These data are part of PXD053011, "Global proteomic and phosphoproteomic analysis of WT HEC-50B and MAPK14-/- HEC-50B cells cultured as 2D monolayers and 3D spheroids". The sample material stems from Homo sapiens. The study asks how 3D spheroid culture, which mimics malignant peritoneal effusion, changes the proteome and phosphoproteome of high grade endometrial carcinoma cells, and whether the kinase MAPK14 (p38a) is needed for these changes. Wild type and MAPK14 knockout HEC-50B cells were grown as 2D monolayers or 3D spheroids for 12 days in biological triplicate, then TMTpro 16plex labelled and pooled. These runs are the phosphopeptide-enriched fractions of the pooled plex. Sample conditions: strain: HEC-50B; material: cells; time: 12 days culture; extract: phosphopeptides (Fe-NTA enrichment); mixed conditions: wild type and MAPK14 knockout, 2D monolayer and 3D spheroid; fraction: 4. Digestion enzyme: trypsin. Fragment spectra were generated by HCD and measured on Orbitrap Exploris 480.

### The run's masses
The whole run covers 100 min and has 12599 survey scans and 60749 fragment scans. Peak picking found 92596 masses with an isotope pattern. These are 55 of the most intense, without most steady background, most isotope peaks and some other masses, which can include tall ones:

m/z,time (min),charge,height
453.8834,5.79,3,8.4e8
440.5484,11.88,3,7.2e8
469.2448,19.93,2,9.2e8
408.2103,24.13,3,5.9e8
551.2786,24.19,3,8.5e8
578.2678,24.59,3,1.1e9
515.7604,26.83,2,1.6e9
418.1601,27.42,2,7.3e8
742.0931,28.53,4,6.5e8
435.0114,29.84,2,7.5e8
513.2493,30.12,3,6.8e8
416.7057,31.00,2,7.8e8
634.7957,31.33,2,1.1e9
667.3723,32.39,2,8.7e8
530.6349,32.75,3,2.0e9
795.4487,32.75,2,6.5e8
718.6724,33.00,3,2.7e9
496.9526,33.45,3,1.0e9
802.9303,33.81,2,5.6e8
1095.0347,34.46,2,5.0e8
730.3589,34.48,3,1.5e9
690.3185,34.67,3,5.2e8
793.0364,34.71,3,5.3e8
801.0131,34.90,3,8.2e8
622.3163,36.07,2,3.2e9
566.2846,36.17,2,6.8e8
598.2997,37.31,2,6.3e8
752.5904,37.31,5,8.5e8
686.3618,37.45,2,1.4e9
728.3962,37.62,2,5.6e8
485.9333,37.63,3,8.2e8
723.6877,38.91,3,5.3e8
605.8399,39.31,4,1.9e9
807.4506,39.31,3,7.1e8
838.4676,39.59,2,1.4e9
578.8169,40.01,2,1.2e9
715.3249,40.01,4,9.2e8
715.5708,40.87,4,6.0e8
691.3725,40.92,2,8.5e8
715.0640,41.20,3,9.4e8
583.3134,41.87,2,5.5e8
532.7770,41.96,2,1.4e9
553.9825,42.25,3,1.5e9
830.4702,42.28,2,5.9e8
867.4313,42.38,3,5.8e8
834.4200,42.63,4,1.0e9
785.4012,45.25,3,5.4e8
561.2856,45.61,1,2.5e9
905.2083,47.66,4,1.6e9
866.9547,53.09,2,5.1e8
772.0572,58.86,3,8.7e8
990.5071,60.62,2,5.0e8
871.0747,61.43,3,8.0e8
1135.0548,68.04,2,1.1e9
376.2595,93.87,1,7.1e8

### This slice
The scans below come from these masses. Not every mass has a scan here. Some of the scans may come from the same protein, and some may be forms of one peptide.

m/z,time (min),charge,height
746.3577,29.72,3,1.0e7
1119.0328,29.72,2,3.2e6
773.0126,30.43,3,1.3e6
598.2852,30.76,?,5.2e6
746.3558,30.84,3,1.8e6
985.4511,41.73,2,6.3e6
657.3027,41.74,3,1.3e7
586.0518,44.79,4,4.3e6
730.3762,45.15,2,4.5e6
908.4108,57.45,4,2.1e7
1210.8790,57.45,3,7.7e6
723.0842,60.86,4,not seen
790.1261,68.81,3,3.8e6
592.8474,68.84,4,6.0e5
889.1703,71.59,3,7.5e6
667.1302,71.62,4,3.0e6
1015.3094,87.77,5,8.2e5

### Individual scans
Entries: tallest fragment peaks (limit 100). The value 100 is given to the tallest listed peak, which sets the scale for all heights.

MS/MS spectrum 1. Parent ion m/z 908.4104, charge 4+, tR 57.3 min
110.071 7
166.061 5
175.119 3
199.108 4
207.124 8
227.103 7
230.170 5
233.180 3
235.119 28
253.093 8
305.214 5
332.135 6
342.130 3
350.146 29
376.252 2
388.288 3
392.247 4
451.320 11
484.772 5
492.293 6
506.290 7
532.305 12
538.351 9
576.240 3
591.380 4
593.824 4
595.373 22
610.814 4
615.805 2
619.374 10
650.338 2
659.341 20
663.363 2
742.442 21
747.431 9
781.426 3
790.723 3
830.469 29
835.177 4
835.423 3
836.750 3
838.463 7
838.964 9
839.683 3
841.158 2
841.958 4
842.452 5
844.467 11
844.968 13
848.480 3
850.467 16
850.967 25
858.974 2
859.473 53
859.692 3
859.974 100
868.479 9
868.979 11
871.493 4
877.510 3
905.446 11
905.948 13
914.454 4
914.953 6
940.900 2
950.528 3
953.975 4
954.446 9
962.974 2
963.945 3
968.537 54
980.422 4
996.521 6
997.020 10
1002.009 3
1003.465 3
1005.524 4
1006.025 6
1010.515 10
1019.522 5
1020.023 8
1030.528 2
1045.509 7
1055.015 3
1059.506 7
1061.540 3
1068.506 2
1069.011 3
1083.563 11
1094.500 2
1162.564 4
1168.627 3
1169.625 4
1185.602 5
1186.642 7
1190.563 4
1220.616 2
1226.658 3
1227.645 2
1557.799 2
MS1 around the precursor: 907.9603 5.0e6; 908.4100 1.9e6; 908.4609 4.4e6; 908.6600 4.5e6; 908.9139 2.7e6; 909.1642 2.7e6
Rank 1: [+304.2071]-SGGLQT[+79.9663]PEC[+57.0215]LS[+79.9663]REGS[+79.9663]PIPHDPEFGSK[+304.2071]
P(correct): 55%
Source protein: Forkhead box protein K1 (FOXK1, P85037), if the peptide is right
Peak annotations:
968.537: y6
830.469: b6-H3PO4
350.146: int(PHD)
595.373: y3
742.442: y4
659.341: y9(2+)
451.320: y1
1083.563: y7
619.374: b4
747.431: b5
538.351: y2
110.071: imm(H)
506.290: b3
305.214: whole tag
484.772: y6(2+)
392.247: b1
610.814: y8(2+)
591.380: a4
576.240: int(PHDPE)
342.130: int(DPE)
950.528: y6-H2O
650.338: y9-H2O(2+)
1220.616: y8

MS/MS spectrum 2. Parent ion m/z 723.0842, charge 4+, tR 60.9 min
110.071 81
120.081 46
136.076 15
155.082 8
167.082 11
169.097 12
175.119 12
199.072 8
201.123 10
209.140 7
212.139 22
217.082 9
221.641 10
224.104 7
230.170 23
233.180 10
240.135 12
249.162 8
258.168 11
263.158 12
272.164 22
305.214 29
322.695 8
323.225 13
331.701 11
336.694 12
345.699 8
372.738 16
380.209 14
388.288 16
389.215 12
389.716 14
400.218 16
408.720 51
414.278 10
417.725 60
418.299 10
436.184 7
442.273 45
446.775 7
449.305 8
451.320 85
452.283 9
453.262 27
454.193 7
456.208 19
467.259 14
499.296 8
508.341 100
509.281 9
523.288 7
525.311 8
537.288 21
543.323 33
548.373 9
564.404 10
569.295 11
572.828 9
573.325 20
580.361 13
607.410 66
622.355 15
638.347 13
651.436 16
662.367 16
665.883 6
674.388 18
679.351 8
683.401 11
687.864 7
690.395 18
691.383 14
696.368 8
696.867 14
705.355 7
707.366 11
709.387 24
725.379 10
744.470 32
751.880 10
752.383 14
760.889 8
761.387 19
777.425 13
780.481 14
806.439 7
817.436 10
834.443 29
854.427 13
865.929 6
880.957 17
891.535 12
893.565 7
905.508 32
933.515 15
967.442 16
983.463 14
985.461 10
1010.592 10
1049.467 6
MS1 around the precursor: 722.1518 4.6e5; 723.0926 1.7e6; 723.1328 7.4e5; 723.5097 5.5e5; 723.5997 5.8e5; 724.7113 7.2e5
Rank 1: [+304.2071]-SMVSPVPS[+79.9663]PTGTIS[+79.9663]VPNSC[+57.0215]PASPR
P(correct): 25%
Other contenders: [+304.2071]-SMVSPVPS[+79.9663]PTGT[+79.9663]ISVPNSC[+57.0215]PASPR (prob. 15%); [+304.2071]-SMVSPVPS[+79.9663]PT[+79.9663]GTISVPNSC[+57.0215]PASPR (prob. 10%); [+304.2071]-SMVSPVPS[+79.9663]PTGTISVPNS[+79.9663]C[+57.0215]PASPR (prob. 5%)
Source protein: Forkhead box protein K1 (FOXK1, P85037), if the peptide is right
Peak annotations (top candidate):
905.508: b6
305.214: whole tag
709.387: b4
967.442: y9-H2O
622.355: b3
691.383: b4-H2O
175.119: y1
985.461: y9
509.281: y5-H2O
806.439: b5
523.288: b2

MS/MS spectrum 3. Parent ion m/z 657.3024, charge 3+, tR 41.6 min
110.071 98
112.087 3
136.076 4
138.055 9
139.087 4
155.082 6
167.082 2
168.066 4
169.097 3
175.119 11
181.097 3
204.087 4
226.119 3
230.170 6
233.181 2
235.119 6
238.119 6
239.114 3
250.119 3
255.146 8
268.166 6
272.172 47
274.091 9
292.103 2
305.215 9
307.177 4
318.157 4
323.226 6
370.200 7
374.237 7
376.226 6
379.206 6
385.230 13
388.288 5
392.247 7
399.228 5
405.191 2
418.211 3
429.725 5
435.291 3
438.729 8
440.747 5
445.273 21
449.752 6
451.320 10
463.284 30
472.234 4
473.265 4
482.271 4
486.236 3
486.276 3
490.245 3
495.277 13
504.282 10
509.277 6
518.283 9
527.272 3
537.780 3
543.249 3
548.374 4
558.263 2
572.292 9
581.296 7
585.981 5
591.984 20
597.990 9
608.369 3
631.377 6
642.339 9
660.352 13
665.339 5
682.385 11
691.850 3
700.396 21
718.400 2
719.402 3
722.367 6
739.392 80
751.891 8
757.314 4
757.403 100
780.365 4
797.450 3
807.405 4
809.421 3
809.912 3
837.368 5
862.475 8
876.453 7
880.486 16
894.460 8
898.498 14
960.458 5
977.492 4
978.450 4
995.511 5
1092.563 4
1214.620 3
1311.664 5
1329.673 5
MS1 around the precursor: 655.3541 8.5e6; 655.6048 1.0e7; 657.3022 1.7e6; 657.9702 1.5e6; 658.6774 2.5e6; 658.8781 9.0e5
Rank 1: [+304.2071]-SAPAS[+79.9663]PTHPGLMS[+79.9663]PR
P(correct): 90%
Source protein: Forkhead box protein K1 (FOXK1, P85037)
Peak annotations:
110.071: imm(H)
739.392: y7-H3PO4
272.172: y2
463.284: b2
700.396: b5-H3PO4
445.273: b2-H2O
898.498: b7-H3PO4
175.119: y1
305.215: whole tag
642.339: y6-H3PO4
518.283: b8-H3PO4(2+)
438.729: y8-H3PO4(2+)
255.146: y2-NH3
370.200: y7-H3PO4(2+)
876.453: y8-H3PO4
392.247: b1
268.166: int(PGL)
631.377: b4
235.119: int(HP)
155.082: int(PG)
837.368: y7
780.365: b5-H2O
977.492: y9-H3PO4
472.234: y4-H3PO4
239.114: int(TH)
691.850: b11-H2O(2+)
112.087: imm(R-NH3)
490.245: int(PTHPG)
797.450: b6-H3PO4
537.780: y10-H3PO4(2+)
435.291: a2
169.097: int(AP)
558.263: b8-H2O(2+)

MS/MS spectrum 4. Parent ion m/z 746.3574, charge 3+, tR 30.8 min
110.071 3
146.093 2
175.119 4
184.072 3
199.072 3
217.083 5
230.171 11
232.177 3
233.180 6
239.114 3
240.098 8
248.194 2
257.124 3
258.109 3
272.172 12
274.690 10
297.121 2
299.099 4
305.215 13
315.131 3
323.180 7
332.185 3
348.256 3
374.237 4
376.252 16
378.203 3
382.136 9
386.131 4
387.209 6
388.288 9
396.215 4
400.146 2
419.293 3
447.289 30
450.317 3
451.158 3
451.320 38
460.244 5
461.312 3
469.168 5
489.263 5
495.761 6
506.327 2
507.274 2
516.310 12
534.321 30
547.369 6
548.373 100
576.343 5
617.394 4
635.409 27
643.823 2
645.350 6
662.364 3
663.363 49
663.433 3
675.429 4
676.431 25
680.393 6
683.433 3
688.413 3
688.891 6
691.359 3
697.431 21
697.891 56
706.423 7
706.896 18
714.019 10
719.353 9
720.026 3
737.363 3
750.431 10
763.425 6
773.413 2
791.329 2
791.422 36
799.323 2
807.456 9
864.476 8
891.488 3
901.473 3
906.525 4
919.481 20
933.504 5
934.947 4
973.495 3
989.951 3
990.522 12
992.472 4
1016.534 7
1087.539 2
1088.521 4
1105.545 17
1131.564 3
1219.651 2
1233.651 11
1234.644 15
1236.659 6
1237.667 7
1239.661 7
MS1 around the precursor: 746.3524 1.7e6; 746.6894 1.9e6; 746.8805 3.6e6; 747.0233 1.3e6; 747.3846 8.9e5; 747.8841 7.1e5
Rank 1: [+304.2071]-AASEQQADTS[+79.9663]GGDSPK[+304.2071]
P(correct): 85%
Other contenders: [+304.2071]-AASEQQADT[+79.9663]SGGDSPK[+304.2071] (prob. 10%)
Source protein: Forkhead box protein K1 (FOXK1, P85037)
Peak annotations (top candidate):
548.373: y2
663.363: b4
451.320: y1
791.422: b5
534.321: b3
447.289: b2
635.409: y3
919.481: b6
1105.545: b8
376.252: b1
305.215: whole tag
516.310: b3-H2O
990.522: b7
750.431: y4
274.690: y2(2+)
807.456: y5
240.098: int(EQ-H2O)
864.476: y6
763.425: a5
645.350: b4-H2O
217.083: int(SE)
933.504: y7-H3PO4
1088.521: b8-NH3
617.394: y3-H2O
891.488: a6
973.495: b7-NH3
257.124: int(QQ)
348.256: a1
199.072: int(SE-H2O)
419.293: a2
315.131: int(QAD)
901.473: b6-H2O
258.109: int(EQ)
773.413: b5-H2O
1087.539: b8-H2O
506.327: a3

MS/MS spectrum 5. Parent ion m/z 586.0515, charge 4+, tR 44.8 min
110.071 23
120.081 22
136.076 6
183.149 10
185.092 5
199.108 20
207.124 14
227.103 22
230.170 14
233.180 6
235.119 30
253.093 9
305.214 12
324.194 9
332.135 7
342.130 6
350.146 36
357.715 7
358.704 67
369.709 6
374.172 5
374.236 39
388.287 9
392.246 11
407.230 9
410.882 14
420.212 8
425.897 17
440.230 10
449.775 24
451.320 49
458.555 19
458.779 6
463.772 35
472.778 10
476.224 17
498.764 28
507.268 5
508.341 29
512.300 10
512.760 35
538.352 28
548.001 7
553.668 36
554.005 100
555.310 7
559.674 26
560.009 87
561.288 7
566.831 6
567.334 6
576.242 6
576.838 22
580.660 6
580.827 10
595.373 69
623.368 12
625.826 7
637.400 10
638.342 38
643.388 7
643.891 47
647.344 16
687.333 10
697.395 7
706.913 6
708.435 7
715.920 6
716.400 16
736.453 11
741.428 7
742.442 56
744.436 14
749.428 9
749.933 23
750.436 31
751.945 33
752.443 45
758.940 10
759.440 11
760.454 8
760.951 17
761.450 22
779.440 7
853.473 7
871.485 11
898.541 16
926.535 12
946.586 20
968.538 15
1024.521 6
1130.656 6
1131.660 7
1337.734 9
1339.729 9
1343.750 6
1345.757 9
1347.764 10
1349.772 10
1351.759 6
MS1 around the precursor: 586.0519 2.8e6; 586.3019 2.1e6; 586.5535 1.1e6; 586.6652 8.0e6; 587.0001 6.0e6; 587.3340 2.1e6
Rank 1: [+304.2071]-REGS[+79.9663]PIPHDPEFGSK[+304.2071]
P(correct): 99%
Source protein: Forkhead box protein K1 (FOXK1, P85037)
Peak annotations:
595.373: y3
358.704: b4-H3PO4(2+)
742.442: y4
451.320: y1
638.342: b9-H3PO4(2+)
350.146: int(PHD)
463.772: b6-H3PO4(2+)
512.760: b6(2+)
538.352: y2
110.071: imm(H)
120.081: imm(F)
458.555: b9(3+)
716.400: b4-H3PO4
968.538: y6
305.214: whole tag
926.535: b6-H3PO4
871.485: y5
512.300: b7-H3PO4(2+)
687.333: b9(2+)
580.827: b8-H3PO4(2+)
324.194: b3(2+)
407.230: b5-H3PO4(2+)
420.212: b8(3+)
561.288: b7(2+)
853.473: y5-H2O
1024.521: b6
576.242: int(PHDPE)
342.130: int(DPE)
374.172: int(PEF)

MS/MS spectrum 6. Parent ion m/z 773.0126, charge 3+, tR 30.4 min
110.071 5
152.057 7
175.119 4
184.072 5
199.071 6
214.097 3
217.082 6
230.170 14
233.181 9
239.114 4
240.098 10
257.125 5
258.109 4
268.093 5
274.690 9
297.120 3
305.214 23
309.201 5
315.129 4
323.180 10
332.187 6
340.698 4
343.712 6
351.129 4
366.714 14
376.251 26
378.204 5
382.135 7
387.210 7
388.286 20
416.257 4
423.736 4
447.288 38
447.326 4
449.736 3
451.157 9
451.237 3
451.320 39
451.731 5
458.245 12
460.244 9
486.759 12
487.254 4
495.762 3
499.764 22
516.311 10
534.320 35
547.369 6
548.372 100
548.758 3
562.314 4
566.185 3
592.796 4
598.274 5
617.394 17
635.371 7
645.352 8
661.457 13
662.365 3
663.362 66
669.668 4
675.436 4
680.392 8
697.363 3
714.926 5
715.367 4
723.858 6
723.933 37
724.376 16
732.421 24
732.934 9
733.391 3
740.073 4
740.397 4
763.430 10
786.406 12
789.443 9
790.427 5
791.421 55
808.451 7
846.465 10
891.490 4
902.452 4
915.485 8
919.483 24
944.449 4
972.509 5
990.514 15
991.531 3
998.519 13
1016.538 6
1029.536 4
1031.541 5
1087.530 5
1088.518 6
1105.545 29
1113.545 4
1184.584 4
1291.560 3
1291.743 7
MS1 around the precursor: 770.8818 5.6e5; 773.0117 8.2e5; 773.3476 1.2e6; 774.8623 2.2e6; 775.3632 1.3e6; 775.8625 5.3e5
Compared with scan 4, the neutral mass is about 79.97 Da heavier. Shared peaks include that scan's b4, b5, b6, b7, b8, y1, y2 and y2(2+). Shifted by that mass: scan 4's y3 to 715.367, y6 to 944.449.
Rank 1: [+304.2071]-AASEQQADTS[+79.9663]GGDS[+79.9663]PK[+304.2071]
P(correct): 75%
Other contenders: [+304.2071]-AASEQQADT[+79.9663]SGGDS[+79.9663]PK[+304.2071] (prob. 20%)
Source protein: Forkhead box protein K1 (FOXK1, P85037)
Peak annotations (top candidate):
548.372: y2
663.362: b4
791.421: b5
451.320: y1
447.288: b2
534.320: b3
1105.545: b8
376.251: b1
732.421: y4-H3PO4
919.483: b6
305.214: whole tag
617.394: y3-H3PO4
990.514: b7
366.714: y4-H3PO4(2+)
516.311: b3-H2O
763.430: a5
846.465: y6-H3PO4
240.098: int(EQ-H2O)
274.690: y2(2+)
789.443: y5-H3PO4
645.352: b4-H2O
635.371: a4
1088.518: b8-NH3
217.082: int(SE)
199.071: int(SE-H2O)
257.125: int(QQ)
309.201: y3-H3PO4(2+)
972.509: b7-H2O
1087.530: b8-H2O
423.736: y6-H3PO4(2+)
944.449: y6
715.367: y3
315.129: int(QAD)
902.452: b6-NH3
258.109: int(EQ)
891.490: a6
697.363: y3-H2O

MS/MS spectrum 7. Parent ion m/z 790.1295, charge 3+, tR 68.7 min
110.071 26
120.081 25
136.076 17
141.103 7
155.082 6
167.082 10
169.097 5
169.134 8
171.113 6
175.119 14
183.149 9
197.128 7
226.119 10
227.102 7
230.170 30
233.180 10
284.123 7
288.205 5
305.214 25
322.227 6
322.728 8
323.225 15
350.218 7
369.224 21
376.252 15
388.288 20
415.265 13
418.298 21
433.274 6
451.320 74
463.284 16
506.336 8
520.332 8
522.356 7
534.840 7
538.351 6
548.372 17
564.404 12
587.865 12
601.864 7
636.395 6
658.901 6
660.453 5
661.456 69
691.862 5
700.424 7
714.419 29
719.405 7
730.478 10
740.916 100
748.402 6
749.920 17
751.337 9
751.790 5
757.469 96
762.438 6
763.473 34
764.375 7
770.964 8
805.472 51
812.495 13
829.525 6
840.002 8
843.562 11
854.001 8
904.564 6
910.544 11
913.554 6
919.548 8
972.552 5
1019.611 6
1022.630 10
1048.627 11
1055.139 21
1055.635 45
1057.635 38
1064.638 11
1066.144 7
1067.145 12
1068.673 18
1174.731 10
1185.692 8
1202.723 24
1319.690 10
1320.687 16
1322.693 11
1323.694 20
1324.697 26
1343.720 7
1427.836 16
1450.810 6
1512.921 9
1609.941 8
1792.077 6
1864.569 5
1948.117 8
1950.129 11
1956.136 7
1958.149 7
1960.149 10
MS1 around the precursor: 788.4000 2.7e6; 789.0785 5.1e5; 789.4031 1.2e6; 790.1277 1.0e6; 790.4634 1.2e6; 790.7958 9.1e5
Rank 1: [+304.2071]-ASPLRPLYPQIS[+79.9663]PLK[+304.2071]
P(correct): 99%
Source protein: Forkhead box protein K1 (FOXK1, P85037)
Peak annotations:
757.469: prec-H3PO4(3+)
451.320: y1
661.456: y3
805.472: b12-H3PO4(2+)
714.419: b10(2+)
305.214: whole tag
1202.723: b8
1068.673: y7-H3PO4
136.076: imm(Y)
463.284: b2
1427.836: b10
376.252: b1
415.265: b5(2+)
812.495: b5-NH3
564.404: y2
843.562: y5-H3PO4
910.544: b14-H3PO4(2+)
1174.731: a8
730.478: y4-H3PO4
1022.630: b7-NH3
520.332: b7(2+)
1609.941: b12-H3PO4
770.964: b11(2+)
854.001: b13-H3PO4(2+)
1185.692: b8-NH3
601.864: b8(2+)
534.840: y7-H3PO4(2+)
829.525: b5
904.564: y13-H3PO4(2+)

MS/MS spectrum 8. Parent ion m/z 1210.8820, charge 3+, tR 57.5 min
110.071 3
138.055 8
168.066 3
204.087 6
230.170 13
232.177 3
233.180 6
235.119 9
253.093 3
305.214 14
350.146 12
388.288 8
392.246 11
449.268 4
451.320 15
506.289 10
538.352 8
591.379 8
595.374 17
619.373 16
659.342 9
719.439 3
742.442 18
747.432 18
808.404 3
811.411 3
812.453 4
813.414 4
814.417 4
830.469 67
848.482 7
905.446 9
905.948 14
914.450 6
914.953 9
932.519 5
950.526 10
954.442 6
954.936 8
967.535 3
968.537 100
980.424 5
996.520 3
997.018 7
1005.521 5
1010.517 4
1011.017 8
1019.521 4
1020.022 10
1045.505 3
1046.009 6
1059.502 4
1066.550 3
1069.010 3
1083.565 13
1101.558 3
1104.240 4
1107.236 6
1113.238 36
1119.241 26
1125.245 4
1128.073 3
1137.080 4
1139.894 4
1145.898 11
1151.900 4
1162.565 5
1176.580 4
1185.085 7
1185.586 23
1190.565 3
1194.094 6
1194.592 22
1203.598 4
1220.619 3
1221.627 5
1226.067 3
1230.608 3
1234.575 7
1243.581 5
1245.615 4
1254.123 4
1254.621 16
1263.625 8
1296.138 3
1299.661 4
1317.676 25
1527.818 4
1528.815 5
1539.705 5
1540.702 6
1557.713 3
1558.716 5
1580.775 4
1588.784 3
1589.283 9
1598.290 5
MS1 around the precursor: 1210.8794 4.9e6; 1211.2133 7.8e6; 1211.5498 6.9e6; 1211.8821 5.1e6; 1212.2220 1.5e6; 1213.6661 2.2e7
Rank 1: [+304.2071]-SGGLQT[+79.9663]PEC[+57.0215]LS[+79.9663]REGS[+79.9663]PIPHDPEFGSK[+304.2071]
P(correct): 45%
Source protein: Forkhead box protein K1 (FOXK1, P85037), if the peptide is right
Peak annotations:
968.537: y6
830.469: b6-H3PO4
1317.676: y9
742.442: y4
747.432: b5
595.374: y3
619.373: b4
451.320: y1
305.214: whole tag
1083.565: y7
350.146: int(PHD)
392.246: b1
506.289: b3
950.526: y6-H2O
235.119: int(PH)
659.342: y9(2+)
538.352: y2
591.379: a4
1528.815: y11 M+1
1221.627: y8 M+1
1203.598: y8-NH3
449.268: b2
1299.661: y9-H2O
1527.818: y11
1220.619: y8
253.093: int(HD)
719.439: a5
110.071: imm(H)

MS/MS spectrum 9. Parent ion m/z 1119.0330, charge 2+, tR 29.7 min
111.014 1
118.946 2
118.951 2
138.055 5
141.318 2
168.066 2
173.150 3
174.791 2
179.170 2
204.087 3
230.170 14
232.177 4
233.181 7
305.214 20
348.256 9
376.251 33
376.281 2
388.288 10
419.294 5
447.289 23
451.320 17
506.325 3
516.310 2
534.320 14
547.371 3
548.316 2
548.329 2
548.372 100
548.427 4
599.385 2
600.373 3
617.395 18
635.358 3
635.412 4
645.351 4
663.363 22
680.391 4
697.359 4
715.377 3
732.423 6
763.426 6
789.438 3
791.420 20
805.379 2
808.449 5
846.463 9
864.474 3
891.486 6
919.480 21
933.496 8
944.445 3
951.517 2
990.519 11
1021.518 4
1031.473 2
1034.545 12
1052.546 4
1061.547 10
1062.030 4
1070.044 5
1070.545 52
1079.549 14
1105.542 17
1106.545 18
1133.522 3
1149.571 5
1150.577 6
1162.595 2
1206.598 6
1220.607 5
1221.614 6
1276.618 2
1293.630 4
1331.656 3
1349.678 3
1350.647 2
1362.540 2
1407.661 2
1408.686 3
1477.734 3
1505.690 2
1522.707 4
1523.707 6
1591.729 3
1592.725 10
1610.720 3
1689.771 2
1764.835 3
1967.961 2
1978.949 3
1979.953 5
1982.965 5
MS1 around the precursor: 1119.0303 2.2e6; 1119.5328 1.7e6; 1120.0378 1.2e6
Same neutral mass as scan 4, in a different charge state. A modification may sit on another residue here, which would move the fragments between the two sites. Shared peaks include that scan's b3, b4, b5, b6, b7, b8, y1 and y2.
Rank 1: [+304.2071]-AASEQQADTSGGDS[+79.9663]PK[+304.2071]
P(correct): 99%
Source protein: Forkhead box protein K1 (FOXK1, P85037)
Peak annotations:
548.372: y2
376.251: b1
447.289: b2
663.363: b4
919.480: b6
305.214: whole tag
791.420: b5
617.395: y3-H3PO4
1106.545: b8 M+1
1105.542: b8
451.320: y1
534.320: b3
1034.545: y8-H3PO4
990.519: b7
348.256: a1
846.463: y6-H3PO4
933.496: y7-H3PO4
891.486: a6
1523.707: b13 M+1
1221.614: y10-H3PO4 M+1
732.423: y4-H3PO4
1206.598: b9
763.426: a5
1150.577: y9-H3PO4 M+1
419.294: a2
1220.607: y10-H3PO4
1070.044: prec-H3PO4(2+)
1149.571: y9-H3PO4
1293.630: b10
645.351: b4-H2O
1522.707: b13
697.359: y3-H2O
715.377: y3
1591.729: b14-H3PO4
789.438: y5-H3PO4
506.325: a3
944.445: y6
1031.473: y7
516.310: b3-H2O
1407.661: b12
1350.647: b11

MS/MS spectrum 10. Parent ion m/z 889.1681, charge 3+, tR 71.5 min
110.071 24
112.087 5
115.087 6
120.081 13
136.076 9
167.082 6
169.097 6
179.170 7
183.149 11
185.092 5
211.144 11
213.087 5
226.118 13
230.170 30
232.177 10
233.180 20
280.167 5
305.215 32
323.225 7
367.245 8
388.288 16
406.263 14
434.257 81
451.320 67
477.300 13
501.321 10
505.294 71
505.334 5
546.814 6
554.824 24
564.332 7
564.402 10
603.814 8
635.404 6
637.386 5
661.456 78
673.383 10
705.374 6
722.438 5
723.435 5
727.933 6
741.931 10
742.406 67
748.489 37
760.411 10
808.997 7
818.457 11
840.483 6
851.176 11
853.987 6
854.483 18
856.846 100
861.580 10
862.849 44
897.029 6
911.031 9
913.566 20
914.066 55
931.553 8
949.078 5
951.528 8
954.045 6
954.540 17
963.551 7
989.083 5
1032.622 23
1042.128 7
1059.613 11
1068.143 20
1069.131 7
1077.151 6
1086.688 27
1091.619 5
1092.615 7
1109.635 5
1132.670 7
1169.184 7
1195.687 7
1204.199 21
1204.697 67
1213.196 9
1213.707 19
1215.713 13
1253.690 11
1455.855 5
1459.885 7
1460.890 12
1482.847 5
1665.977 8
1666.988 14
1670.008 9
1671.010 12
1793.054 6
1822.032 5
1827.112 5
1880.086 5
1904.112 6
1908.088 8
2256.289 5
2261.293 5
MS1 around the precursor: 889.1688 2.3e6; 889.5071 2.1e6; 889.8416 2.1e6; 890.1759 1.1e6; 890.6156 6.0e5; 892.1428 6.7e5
Relative to scan 7, this peptide measures about 297.12 Da heavier. The peaks in common include that scan's y1, y2 and y3. Moved by the same mass: that scan's b1 to 673.383 (b4 here).
Rank 1: [+304.2071]-EAPAS[+79.9663]PLRPLYPQISPLK[+304.2071]
P(correct): 99%
Source protein: Forkhead box protein K1 (FOXK1, P85037)
Peak annotations:
434.257: b1
661.456: y3
505.294: b2
742.406: b5-H3PO4
451.320: y1
748.489: y4
305.215: whole tag
1086.688: y7
554.824: b8-H3PO4(2+)
913.566: y13(2+)
406.263: a1
477.300: a2
1460.890: y10 M+1
673.383: b4
564.402: y2
861.580: y5
136.076: imm(Y)
367.245: int(PLR)
603.814: b8(2+)
1459.885: y10
853.987: b13-H3PO4(2+)
954.045: b15-H3PO4(2+)
112.087: imm(R-NH3)

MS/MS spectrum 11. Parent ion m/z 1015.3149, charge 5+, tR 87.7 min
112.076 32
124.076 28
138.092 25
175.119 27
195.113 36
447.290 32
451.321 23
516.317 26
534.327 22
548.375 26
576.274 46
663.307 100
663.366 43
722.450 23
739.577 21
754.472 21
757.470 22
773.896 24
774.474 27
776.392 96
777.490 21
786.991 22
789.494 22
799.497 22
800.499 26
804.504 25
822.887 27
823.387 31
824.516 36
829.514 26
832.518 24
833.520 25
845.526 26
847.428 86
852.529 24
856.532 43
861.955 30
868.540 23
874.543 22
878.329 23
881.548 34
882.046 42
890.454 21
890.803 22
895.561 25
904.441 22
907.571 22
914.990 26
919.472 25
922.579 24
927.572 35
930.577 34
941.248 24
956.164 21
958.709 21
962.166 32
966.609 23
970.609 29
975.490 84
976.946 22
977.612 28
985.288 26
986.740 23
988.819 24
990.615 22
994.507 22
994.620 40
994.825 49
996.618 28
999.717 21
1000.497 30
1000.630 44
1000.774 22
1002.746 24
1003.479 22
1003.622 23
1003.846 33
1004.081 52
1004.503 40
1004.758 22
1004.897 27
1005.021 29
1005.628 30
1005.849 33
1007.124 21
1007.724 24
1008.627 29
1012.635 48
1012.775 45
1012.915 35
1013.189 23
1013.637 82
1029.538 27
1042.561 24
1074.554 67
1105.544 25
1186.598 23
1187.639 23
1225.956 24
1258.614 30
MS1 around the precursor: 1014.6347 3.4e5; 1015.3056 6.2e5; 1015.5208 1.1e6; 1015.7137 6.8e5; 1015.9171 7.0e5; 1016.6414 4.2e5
Rank 1: [+304.2071]-AASEQQADTSGGDS[+79.9663]PK[+304.2071]DESK[+304.2071]PPFSYAQLIVQAISSAQDR
P(correct): 40%
Other contenders: [+304.2071]-AASEQQADTS[+79.9663]GGDSPK[+304.2071]DESK[+304.2071]PPFSYAQLIVQAISSAQDR (prob. 15%); [+304.2071]-AASEQQADTSGGDSPK[+304.2071]DESK[+304.2071]PPFSY[+79.9663]AQLIVQAISSAQDR (prob. 10%); [+304.2071]-AASEQQADTSGGDSPK[+304.2071]DESK[+304.2071]PPFS[+79.9663]YAQLIVQAISSAQDR (prob. 10%)
Source protein: Forkhead box protein K1 (FOXK1, P85037), if the peptide is right
Peak annotations (top candidate):
663.307: y6
776.392: y7
847.428: y8
975.490: y9
1074.554: y10
994.825: b20(3+)
576.274: y5
663.366: b4
447.290: b2
175.119: y1
516.317: b3-H2O
1105.544: b8
919.472: b6
1187.639: y11
534.327: b3

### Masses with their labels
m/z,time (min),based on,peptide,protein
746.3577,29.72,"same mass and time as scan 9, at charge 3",[+304.2071]-AASEQQADTSGGDS[+79.9663]PK[+304.2071],FOXK1
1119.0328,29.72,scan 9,[+304.2071]-AASEQQADTSGGDS[+79.9663]PK[+304.2071],FOXK1
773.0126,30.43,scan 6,[+304.2071]-AASEQQADTS[+79.9663]GGDS[+79.9663]PK[+304.2071] (site uncertain),FOXK1
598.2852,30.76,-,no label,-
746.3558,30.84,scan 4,[+304.2071]-AASEQQADTS[+79.9663]GGDSPK[+304.2071] (site uncertain),FOXK1
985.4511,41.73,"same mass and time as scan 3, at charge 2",[+304.2071]-SAPAS[+79.9663]PTHPGLMS[+79.9663]PR,FOXK1
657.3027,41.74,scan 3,[+304.2071]-SAPAS[+79.9663]PTHPGLMS[+79.9663]PR,FOXK1
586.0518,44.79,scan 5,[+304.2071]-REGS[+79.9663]PIPHDPEFGSK[+304.2071],FOXK1
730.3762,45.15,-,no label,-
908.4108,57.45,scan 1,[+304.2071]-SGGLQT[+79.9663]PEC[+57.0215]LS[+79.9663]REGS[+79.9663]PIPHDPEFGSK[+304.2071] (uncertain),"FOXK1, if the peptide is right"
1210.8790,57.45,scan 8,[+304.2071]-SGGLQT[+79.9663]PEC[+57.0215]LS[+79.9663]REGS[+79.9663]PIPHDPEFGSK[+304.2071] (only a guess),"FOXK1, if the peptide is right"
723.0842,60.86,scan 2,[+304.2071]-SMVSPVPS[+79.9663]PTGTIS[+79.9663]VPNSC[+57.0215]PASPR (only a guess),"FOXK1, if the peptide is right"
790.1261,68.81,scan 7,[+304.2071]-ASPLRPLYPQIS[+79.9663]PLK[+304.2071],FOXK1
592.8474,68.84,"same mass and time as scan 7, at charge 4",[+304.2071]-ASPLRPLYPQIS[+79.9663]PLK[+304.2071],FOXK1
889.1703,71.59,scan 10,[+304.2071]-EAPAS[+79.9663]PLRPLYPQISPLK[+304.2071],FOXK1
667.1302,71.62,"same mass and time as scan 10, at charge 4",[+304.2071]-EAPAS[+79.9663]PLRPLYPQISPLK[+304.2071],FOXK1
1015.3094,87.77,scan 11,[+304.2071]-AASEQQADTSGGDS[+79.9663]PK[+304.2071]DESK[+304.2071]PPFSYAQLIVQAISSAQDR (only a guess),"FOXK1, if the peptide is right"

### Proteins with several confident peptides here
- Scans 3, 4, 5, 6, 7, 9 and 10: 5 peptides of Forkhead box protein K1 (FOXK1, P85037). These scans cover residues 209-226, 286-301, 416-430 and 442-456 of its 733 residues. Scans 1, 2, 8 and 11 may belong here too.